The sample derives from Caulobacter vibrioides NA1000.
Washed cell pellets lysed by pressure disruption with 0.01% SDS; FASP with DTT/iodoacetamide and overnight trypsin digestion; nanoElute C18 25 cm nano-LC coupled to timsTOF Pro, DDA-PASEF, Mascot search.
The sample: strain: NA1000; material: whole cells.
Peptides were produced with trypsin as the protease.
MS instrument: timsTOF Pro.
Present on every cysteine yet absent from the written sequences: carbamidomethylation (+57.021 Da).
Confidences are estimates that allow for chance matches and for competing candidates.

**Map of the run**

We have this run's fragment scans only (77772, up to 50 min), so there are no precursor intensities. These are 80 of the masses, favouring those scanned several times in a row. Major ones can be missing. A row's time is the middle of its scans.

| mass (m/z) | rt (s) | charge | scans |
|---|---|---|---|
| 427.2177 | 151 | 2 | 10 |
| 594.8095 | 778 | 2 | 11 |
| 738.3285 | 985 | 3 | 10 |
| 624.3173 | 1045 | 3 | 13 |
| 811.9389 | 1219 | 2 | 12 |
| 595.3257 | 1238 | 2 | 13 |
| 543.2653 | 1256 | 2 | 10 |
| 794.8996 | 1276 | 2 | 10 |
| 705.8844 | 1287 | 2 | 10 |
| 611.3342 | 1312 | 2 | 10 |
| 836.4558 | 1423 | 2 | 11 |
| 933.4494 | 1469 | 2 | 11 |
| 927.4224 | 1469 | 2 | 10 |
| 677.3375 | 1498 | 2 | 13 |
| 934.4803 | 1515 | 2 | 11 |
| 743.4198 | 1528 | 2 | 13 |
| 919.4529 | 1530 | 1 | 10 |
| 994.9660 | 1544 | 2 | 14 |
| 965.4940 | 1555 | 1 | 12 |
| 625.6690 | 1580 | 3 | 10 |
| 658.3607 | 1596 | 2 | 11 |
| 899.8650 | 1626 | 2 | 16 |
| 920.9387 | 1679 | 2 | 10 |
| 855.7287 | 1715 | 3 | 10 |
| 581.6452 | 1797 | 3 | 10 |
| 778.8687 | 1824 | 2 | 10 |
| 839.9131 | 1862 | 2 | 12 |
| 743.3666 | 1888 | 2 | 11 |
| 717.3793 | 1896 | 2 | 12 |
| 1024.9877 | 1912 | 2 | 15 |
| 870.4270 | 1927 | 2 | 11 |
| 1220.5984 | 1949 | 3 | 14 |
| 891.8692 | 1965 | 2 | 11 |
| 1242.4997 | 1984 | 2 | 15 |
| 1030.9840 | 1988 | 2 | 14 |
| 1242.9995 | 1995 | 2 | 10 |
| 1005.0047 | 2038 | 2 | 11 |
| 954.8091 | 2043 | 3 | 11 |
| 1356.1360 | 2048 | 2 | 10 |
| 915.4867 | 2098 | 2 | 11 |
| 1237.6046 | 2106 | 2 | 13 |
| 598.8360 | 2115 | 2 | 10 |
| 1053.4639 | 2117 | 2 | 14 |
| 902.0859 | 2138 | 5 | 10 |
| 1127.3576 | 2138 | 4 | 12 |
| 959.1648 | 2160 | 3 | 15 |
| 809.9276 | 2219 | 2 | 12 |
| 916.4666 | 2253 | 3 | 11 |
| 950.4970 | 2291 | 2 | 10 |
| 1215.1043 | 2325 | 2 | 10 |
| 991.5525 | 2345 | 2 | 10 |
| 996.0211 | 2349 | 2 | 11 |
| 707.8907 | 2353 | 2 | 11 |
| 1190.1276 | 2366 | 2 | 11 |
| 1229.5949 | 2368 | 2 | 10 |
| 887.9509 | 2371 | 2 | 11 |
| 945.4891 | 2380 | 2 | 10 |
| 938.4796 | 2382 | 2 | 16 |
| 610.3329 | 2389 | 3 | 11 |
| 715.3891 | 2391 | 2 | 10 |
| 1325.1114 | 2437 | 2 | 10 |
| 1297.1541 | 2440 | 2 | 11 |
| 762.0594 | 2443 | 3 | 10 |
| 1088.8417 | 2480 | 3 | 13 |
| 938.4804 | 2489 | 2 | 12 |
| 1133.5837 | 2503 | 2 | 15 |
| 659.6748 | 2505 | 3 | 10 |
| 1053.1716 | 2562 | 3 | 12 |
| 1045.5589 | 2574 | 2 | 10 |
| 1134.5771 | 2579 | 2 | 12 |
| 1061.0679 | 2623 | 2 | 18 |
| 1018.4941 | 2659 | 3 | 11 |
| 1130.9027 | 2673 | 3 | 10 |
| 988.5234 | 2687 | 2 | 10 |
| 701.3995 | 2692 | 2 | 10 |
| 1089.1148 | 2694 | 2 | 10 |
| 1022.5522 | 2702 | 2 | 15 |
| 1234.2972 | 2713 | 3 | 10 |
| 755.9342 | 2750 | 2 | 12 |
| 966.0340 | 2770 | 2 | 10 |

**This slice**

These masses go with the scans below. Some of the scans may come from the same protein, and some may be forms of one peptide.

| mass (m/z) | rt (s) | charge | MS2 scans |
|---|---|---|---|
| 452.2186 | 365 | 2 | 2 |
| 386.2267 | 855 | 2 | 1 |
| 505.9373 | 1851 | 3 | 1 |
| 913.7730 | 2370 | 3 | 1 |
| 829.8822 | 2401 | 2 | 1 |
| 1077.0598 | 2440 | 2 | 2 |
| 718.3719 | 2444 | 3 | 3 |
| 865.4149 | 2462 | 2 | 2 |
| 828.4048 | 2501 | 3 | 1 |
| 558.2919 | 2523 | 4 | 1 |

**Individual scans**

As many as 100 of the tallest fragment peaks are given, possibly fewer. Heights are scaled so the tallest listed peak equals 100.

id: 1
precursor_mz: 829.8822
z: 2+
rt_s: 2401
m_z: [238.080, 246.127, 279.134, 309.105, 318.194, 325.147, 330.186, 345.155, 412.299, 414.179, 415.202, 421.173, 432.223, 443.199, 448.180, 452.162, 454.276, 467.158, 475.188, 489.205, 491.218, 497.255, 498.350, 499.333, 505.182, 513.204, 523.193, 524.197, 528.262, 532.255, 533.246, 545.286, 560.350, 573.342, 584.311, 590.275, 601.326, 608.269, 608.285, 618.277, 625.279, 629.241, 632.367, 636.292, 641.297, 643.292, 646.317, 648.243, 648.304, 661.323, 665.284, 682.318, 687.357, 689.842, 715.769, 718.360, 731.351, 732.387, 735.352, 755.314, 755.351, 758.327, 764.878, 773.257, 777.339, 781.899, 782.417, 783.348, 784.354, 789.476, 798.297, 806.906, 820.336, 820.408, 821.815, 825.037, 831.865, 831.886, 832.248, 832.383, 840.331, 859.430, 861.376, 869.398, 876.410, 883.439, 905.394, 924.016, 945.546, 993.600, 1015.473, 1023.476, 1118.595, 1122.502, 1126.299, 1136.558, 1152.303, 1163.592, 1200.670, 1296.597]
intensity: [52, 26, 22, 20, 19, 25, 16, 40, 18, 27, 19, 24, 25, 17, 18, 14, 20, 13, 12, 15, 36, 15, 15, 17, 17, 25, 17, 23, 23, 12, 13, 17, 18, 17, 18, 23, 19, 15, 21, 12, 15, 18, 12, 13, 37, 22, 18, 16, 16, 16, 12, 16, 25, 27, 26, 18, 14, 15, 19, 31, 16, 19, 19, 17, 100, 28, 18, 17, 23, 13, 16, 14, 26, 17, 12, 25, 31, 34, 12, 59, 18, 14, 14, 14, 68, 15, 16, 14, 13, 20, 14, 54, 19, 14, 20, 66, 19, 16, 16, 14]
Suggested sequence: GASFCLFVETDDAAR
Conf.: 99%
Alternative assignments: none in contention
Source protein: Methyltransferase (CCNA_00227, A0A0H3C429)
Peak identities: 345.155 -> b4-H2O | 415.202 -> y4-NH3 | 432.223 -> y4 | 505.182 -> b5-H2O | 523.193 -> b5 | 608.285 -> a6 | 618.277 -> b6-H2O | 636.292 -> b6 | 648.304 -> y6 | 777.339 -> y7 | 783.348 -> b7 | 876.410 -> y8 | 1023.476 -> y9 | 1136.558 -> y10 | 1296.597 -> y11

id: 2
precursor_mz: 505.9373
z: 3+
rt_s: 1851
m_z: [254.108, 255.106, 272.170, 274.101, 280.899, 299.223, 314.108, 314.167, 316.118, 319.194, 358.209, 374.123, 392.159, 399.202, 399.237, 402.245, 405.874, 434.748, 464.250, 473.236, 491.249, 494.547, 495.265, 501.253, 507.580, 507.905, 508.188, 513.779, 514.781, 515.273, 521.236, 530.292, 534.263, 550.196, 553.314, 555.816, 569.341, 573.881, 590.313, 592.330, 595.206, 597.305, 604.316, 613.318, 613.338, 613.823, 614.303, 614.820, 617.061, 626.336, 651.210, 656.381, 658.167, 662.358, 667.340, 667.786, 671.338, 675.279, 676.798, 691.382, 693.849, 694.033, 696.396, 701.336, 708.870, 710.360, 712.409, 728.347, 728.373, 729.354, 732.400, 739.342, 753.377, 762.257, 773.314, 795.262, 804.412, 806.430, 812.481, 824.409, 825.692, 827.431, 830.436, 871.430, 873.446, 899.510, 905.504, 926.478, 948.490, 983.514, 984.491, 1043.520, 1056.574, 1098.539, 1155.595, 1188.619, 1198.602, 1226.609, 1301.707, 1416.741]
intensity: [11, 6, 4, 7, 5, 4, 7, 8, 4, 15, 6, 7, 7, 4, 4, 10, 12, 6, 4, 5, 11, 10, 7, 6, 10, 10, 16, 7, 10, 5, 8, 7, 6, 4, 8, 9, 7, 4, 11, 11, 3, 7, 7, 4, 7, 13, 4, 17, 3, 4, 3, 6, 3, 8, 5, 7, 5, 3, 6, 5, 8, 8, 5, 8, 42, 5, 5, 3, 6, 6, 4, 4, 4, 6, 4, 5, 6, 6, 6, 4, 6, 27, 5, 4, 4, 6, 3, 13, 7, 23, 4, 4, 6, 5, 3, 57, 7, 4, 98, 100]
Suggested sequence: VDLERVDVVGDTAK
Conf.: 99%
Alternative assignments: none in contention
Source protein: Tim44-like domain protein (CCNA_03857, A0A0H3CE89)
Peak identities: 274.101 -> GDT internal | 319.194 -> y3 | 399.237 -> LER internal | 473.236 -> y5-H2O | 491.249 -> y5 | 530.292 -> y10++ | 590.313 -> y6 | 613.338 -> b5 | 708.870 -> y13++ | 712.409 -> b6 | 804.412 -> y8 | 827.431 -> b7 | 926.478 -> b8 | 1188.619 -> y11 | 1301.707 -> y12 | 1416.741 -> y13

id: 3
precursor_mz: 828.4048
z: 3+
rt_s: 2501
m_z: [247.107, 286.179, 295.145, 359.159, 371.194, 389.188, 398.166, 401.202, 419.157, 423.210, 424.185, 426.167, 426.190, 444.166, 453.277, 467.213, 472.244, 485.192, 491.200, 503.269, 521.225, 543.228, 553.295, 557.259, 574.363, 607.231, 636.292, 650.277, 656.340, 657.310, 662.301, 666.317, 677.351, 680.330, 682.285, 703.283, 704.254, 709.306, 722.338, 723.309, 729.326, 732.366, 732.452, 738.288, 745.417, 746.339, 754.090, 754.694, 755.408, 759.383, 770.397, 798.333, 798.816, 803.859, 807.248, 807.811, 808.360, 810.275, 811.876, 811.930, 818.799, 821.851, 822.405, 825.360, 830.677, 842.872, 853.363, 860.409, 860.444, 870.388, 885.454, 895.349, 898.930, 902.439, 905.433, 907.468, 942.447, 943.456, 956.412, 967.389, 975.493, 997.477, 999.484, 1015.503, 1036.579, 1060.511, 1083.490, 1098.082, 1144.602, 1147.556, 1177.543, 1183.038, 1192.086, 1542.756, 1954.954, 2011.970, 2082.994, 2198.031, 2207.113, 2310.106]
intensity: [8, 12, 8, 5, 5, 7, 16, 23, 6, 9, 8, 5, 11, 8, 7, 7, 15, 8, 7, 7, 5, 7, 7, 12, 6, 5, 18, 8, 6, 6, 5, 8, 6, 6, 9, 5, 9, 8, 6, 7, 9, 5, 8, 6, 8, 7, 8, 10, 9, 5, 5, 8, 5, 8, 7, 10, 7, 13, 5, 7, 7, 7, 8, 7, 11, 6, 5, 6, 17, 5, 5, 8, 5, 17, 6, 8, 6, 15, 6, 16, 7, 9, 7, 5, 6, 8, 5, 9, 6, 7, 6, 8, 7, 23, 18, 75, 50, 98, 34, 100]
Suggested sequence: TALDAGADEYIMKPFDGDIIEAK
Conf.: 90%
Alternative assignments: none in contention
Source protein: Chemotaxis receiver domain protein CheYIV (CCNA_03585, A0A0H3CFC3)
Peak identities: 286.179 -> b3 | 371.194 -> ALDA internal | 401.202 -> b4 | 472.244 -> b5 | 521.225 -> DEYI internal | 745.417 -> y7 | 822.405 -> precursor-H2O+++ | 860.444 -> y8 | 942.447 -> y16++ | 997.477 -> y18-H2O++ | 1060.511 -> b20-NH3++ | 1147.556 -> y21-NH3++ | 1954.954 -> y17 | 2011.970 -> y18 | 2082.994 -> y19 | 2198.031 -> y20

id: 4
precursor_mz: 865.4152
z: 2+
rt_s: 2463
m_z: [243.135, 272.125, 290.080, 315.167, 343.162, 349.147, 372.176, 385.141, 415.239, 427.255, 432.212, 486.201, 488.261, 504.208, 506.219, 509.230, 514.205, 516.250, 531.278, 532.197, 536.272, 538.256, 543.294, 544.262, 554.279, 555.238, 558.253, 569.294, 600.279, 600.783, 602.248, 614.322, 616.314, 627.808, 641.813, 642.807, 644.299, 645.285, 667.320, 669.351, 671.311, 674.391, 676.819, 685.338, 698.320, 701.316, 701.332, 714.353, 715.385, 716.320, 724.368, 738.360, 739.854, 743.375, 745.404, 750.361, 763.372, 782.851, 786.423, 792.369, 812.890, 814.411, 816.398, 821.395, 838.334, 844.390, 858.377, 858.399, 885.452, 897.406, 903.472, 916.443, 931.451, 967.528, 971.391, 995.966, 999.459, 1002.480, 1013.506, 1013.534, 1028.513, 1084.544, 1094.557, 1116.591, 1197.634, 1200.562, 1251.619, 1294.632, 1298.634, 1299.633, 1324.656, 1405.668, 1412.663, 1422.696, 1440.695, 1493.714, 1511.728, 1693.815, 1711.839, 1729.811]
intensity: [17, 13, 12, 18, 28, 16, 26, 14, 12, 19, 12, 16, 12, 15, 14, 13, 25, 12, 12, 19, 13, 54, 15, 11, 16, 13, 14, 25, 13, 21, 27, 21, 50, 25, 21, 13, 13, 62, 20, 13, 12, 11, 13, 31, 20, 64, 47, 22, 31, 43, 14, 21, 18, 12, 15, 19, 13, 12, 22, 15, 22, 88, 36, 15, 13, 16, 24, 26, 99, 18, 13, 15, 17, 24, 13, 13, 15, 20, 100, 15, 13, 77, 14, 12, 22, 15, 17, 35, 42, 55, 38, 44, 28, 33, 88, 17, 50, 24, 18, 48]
Suggested sequence: ELECLAQAIYYEAR selected as M+1
Conf.: 90%
Alternative assignments: none in contention
Source protein: Cell wall hydrolase family protein (CCNA_03062, A0A0H3CDU3)
Peak identities: 243.135 -> b2 | 372.176 -> b3 | 514.205 -> b4-H2O | 516.250 -> LECL internal | 532.197 -> b4 | 538.256 -> y4 | 645.285 -> b5 | 698.320 -> b6-H2O | 701.332 -> y5 | 716.320 -> b6 | 814.411 -> y6 | 816.398 -> a7 | 844.390 -> b7 | 885.452 -> y7 | 897.406 -> b8-H2O | 1013.506 -> y8 | 1028.513 -> b9 | 1084.544 -> y9 | 1197.634 -> y10

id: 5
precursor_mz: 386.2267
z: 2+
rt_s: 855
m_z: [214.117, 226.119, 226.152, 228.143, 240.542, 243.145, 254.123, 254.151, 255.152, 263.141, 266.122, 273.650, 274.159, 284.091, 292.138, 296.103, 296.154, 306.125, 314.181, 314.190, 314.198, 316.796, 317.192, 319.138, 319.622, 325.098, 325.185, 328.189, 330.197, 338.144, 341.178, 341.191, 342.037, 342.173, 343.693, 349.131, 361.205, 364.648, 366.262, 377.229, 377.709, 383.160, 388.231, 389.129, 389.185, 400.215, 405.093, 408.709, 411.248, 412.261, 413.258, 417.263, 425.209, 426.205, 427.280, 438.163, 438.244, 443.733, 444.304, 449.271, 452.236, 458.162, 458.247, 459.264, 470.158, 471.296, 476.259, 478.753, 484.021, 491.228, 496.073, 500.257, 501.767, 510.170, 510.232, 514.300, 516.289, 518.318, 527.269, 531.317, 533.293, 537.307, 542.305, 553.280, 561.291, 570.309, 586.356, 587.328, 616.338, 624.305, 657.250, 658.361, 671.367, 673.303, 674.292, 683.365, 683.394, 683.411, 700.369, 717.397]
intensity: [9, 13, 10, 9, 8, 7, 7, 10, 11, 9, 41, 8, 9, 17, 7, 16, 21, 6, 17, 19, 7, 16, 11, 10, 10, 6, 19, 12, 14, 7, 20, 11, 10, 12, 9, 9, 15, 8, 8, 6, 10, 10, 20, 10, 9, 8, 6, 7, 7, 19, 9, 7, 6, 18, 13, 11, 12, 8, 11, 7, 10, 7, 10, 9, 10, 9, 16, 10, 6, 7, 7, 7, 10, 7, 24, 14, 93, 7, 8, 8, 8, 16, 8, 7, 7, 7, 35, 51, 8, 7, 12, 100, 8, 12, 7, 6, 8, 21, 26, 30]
Suggested sequence: LAAGAAAAR
Conf.: 99%
Alternative assignments: none in contention
Source protein: Glycosyltransferase involved in cell wall biogenesis (CCNA_01392, A0A0H3C6E9)
Peak identities: 214.117 -> AAA internal | 228.143 -> y2-H2O | 317.192 -> y3 | 377.709 -> precursor-NH3++ | 388.231 -> y4 | 459.264 -> y5 | 516.289 -> y6 | 587.328 -> y7 | 658.361 -> y8

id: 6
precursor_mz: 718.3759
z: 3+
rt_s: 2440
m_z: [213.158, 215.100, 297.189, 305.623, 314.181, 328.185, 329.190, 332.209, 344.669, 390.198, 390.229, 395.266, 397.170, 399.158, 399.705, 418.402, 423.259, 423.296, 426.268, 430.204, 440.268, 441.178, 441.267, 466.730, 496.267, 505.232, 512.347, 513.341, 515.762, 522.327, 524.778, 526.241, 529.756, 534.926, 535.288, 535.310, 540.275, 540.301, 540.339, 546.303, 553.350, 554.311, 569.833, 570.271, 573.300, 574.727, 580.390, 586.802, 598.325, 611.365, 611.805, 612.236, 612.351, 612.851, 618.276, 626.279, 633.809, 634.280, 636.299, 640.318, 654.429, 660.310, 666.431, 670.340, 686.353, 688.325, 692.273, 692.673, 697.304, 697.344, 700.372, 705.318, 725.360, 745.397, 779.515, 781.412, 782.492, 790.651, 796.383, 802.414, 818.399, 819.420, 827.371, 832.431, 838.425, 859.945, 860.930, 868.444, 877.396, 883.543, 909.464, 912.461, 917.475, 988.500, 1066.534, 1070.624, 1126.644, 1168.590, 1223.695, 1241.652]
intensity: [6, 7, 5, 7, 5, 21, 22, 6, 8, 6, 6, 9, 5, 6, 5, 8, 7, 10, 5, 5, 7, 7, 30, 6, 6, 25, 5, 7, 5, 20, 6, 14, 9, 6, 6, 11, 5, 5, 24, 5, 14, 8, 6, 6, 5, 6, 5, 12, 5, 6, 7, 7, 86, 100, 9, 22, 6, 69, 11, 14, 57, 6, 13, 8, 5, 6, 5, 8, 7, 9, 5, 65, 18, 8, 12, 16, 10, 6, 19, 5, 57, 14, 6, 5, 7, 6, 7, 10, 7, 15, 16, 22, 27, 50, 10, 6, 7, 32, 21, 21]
Suggested sequence: EVVLVAGDEPGVAVLAEDSGAR
Conf.: 99%
Alternative assignments: none in contention
Source protein: Glycosyltransferase involved in cell wall biogenesis (CCNA_01392, A0A0H3C6E9)
Peak identities: 328.185 -> b3 | 423.259 -> b4-H2O | 441.267 -> b4 | 505.232 -> y5 | 522.327 -> b5-H2O | 535.288 -> y11-H2O++ | 540.339 -> b5 | 611.365 -> b6 | 634.280 -> y6 | 705.318 -> y7 | 818.399 -> y8 | 912.461 -> b9 | 917.475 -> y9 | 988.500 -> y10 | 1066.534 -> b11 | 1241.652 -> y13

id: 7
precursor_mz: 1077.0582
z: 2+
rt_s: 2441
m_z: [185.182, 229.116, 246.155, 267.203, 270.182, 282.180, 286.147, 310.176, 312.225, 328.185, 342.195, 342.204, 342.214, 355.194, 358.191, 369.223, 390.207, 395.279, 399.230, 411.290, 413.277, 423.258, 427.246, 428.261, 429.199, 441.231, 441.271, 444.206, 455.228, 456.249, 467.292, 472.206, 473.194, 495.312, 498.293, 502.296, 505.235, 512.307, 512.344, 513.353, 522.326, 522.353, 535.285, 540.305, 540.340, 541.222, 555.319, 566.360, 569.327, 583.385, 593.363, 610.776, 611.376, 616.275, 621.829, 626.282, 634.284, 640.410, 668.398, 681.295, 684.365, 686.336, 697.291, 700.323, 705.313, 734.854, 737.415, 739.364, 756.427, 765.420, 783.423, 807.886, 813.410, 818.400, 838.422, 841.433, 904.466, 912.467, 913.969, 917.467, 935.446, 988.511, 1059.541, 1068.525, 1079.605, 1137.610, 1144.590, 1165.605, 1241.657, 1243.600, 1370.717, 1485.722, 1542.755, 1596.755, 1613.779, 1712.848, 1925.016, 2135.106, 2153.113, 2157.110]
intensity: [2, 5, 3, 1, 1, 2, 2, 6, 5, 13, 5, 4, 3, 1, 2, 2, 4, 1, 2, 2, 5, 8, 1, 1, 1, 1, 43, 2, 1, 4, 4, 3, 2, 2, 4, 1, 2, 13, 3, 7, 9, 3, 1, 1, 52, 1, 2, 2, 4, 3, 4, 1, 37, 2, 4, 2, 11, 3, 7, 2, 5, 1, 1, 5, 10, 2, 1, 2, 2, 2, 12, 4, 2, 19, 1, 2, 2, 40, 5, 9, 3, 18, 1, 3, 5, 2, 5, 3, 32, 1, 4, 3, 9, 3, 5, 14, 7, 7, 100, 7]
The same neutral mass as scan 6, in a different charge state and at about the same time. Recurring here: scan 6's b9, y5, y6, y7, y8, y9, y10 and y13.
Suggested sequence: EVVLVAGDEPGVAVLAEDSGAR
Conf.: 99%
Alternative assignments: none in contention
Source protein: Glycosyltransferase involved in cell wall biogenesis (CCNA_01392, A0A0H3C6E9)
Peak identities: 229.116 -> b2 | 246.155 -> y2 | 270.182 -> VAV internal | 286.147 -> y3-NH3 | 310.176 -> b3-H2O | 328.185 -> b3 | 390.207 -> y4 | 413.277 -> a4 | 423.258 -> b4-H2O | 429.199 -> LAED internal | 441.271 -> b4 | 505.235 -> y5 | 512.344 -> a5 | 522.326 -> b5-H2O | 535.285 -> y11-H2O++ | 540.340 -> b5 | 583.385 -> a6 | 593.363 -> b6-H2O | 611.376 -> b6 | 616.275 -> y6-H2O | 634.284 -> y6 | 668.398 -> b7 | 705.313 -> y7 | 734.854 -> y15-NH3++ | 765.420 -> b8-H2O | 783.423 -> b8 | 818.400 -> y8 | 904.466 -> y19-H2O++ | 912.467 -> b9 | 917.467 -> y9 | 988.511 -> y10 | 1068.525 -> precursor-NH3++ | 1137.610 -> a12 | 1144.590 -> y12 | 1165.605 -> b12 | 1241.657 -> y13 | 1370.717 -> y14 | 1485.722 -> y15 | 1542.755 -> y16 | 1596.755 -> y17-NH3 | 1613.779 -> y17 | 1712.848 -> y18 | 1925.016 -> y20 | 2153.113 -> precursor

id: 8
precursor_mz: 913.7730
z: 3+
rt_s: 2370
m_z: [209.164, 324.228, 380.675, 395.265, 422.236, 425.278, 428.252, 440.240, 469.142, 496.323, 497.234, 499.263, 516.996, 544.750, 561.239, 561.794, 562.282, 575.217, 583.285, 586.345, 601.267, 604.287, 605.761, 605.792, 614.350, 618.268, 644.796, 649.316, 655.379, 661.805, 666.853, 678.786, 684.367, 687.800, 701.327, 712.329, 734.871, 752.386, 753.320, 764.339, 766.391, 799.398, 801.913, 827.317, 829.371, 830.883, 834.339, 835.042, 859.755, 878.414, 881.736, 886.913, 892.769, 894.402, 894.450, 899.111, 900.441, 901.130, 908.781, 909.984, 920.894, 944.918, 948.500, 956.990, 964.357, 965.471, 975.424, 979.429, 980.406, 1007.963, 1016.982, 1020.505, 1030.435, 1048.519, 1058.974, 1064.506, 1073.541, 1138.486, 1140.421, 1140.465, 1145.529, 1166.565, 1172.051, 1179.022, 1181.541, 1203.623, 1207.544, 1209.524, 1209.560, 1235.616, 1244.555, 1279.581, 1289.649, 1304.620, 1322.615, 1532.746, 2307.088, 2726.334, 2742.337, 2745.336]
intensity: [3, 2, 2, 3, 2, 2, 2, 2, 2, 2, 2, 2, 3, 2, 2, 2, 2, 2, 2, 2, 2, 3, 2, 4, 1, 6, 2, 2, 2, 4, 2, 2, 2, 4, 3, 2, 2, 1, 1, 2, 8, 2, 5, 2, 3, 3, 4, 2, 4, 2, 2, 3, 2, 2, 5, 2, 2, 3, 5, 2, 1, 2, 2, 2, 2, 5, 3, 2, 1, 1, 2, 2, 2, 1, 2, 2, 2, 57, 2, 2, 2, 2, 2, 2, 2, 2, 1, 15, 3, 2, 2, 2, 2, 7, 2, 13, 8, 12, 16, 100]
Suggested sequence: AYAEGDRETLTPLLAPDVM(+15.99)DNFER
Conf.: 90%
Alternative assignments: none in contention
Source protein: Tim44-like domain protein (CCNA_03857, A0A0H3CE89)
Peak identities: 324.228 -> PLL internal | 395.265 -> PLLA internal | 425.278 -> LTPL internal | 544.750 -> b10-H2O++ | 561.239 -> y9-NH3++ | 604.287 -> b11++ | 661.805 -> y11++ | 956.990 -> b18++ | 975.424 -> b9-H2O | 1138.486 -> y9 | 1145.529 -> y10-CH4SO | 1207.544 -> b11 | 1209.524 -> y10 | 1209.560 -> b22-H2O++ | 1304.620 -> b12 | 1322.615 -> y11 | 1532.746 -> y13

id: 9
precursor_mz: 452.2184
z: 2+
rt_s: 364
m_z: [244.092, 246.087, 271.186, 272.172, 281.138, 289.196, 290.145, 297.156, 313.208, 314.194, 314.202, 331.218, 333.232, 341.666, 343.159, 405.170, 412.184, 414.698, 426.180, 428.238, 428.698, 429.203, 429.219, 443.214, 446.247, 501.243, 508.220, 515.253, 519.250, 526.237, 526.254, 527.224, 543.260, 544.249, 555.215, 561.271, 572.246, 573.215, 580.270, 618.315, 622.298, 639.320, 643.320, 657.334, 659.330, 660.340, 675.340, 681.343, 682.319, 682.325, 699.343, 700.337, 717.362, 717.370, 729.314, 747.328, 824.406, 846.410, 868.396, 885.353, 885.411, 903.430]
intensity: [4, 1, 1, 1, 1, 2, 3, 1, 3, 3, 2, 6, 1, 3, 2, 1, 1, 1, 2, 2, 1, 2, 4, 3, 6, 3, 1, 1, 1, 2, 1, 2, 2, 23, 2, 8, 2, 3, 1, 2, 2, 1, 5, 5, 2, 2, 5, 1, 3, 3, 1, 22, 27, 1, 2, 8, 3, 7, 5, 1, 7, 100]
Suggested sequence: GEGVDDRR
Conf.: 99%
Alternative assignments: none in contention
Source protein: Tim44-like domain protein (CCNA_03857, A0A0H3CE89)
Peak identities: 244.092 -> b3 | 281.138 -> y4++ | 313.208 -> y2-H2O | 314.194 -> y2-NH3 | 331.218 -> y2 | 343.159 -> b4 | 414.698 -> y7-H2O++ | 428.238 -> y3-H2O | 429.219 -> y3-NH3 | 443.214 -> precursor-H2O++ | 446.247 -> y3 | 543.260 -> y4-H2O | 544.249 -> y4-NH3 | 561.271 -> y4 | 573.215 -> b6 | 643.320 -> y5-NH3 | 660.340 -> y5 | 699.343 -> y6-H2O | 700.337 -> y6-NH3 | 717.362 -> y6 | 729.314 -> b7 | 846.410 -> y7 | 903.430 -> precursor

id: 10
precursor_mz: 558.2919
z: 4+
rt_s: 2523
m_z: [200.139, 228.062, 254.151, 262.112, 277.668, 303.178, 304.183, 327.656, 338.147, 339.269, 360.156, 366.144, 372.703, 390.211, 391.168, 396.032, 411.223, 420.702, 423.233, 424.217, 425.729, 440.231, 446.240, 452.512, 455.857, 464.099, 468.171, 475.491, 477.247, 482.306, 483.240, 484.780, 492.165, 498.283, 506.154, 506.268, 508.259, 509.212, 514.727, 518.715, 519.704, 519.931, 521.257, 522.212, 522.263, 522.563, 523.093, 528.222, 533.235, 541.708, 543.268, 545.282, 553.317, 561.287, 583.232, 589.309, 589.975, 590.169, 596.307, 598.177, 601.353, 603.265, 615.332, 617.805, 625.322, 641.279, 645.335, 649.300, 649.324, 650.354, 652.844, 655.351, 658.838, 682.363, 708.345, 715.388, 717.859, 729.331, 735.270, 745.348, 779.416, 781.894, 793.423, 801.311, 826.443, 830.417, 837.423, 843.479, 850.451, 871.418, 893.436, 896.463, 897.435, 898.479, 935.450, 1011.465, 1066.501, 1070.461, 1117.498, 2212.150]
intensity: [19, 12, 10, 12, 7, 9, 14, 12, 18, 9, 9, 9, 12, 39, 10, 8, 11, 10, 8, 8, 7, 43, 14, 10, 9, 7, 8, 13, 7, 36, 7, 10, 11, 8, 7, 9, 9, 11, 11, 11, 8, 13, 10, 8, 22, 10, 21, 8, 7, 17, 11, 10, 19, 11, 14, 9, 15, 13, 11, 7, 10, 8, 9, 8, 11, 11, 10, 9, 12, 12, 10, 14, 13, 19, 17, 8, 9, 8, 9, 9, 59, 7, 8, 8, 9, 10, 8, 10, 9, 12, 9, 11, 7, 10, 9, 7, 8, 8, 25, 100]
Suggested sequence: QAVFNILEHAAWAPELHGAR
Conf.: 90%
Alternative assignments: none in contention
Source protein: Methyltransferase (CCNA_00227, A0A0H3C429)
Peak identities: 303.178 -> y3 | 338.147 -> EHA internal | 390.211 -> y7++ | 411.223 -> APEL internal | 425.729 -> y8++ | 440.231 -> y4 | 446.240 -> b4 | 477.247 -> PELH internal | 519.931 -> y14+++ | 545.282 -> y10-H2O++ | 553.317 -> y5 | 589.309 -> b11-NH3++ | 649.324 -> y12-H2O++ | 655.351 -> b6-H2O | 682.363 -> y6 | 717.859 -> b13-NH3++ | 779.416 -> y7 | 830.417 -> b15-H2O++ | 850.451 -> y8

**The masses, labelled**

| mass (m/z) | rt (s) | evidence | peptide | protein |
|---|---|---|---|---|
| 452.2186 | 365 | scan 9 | GEGVDDRR | Tim44-like domain protein (A0A0H3CE89) |
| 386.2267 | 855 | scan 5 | LAAGAAAAR | Glycosyltransferase involved in cell wall biogenesis (A0A0H3C6E9) |
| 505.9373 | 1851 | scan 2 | VDLERVDVVGDTAK | Tim44-like domain protein (A0A0H3CE89) |
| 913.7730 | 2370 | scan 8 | AYAEGDRETLTPLLAPDVM(+15.99)DNFER | Tim44-like domain protein (A0A0H3CE89) |
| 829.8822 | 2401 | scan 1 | GASFCLFVETDDAAR | Methyltransferase (A0A0H3C429) |
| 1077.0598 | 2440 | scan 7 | EVVLVAGDEPGVAVLAEDSGAR | Glycosyltransferase involved in cell wall biogenesis (A0A0H3C6E9) |
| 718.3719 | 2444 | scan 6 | EVVLVAGDEPGVAVLAEDSGAR | Glycosyltransferase involved in cell wall biogenesis (A0A0H3C6E9) |
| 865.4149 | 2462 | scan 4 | ELECLAQAIYYEAR selected as M+1 | Cell wall hydrolase family protein (A0A0H3CDU3) |
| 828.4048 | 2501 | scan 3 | TALDAGADEYIMKPFDGDIIEAK | Chemotaxis receiver domain protein CheYIV (A0A0H3CFC3) |
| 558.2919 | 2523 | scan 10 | QAVFNILEHAAWAPELHGAR | Methyltransferase (A0A0H3C429) |

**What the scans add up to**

- Scans 1 and 10: 2 peptides of Methyltransferase (CCNA_00227, A0A0H3C429). These scans cover residues 30-49 and 68-82 of its 188 residues.
- Scans 2, 8 and 9: 3 peptides of Tim44-like domain protein (CCNA_03857, A0A0H3CE89). These scans cover residues 89-112, 134-147 and 165-172 of its 200 residues.
- Scans 5, 6 and 7: 2 peptides of Glycosyltransferase involved in cell wall biogenesis (CCNA_01392, A0A0H3C6E9). These scans cover residues 33-54 and 66-74 of its 155 residues.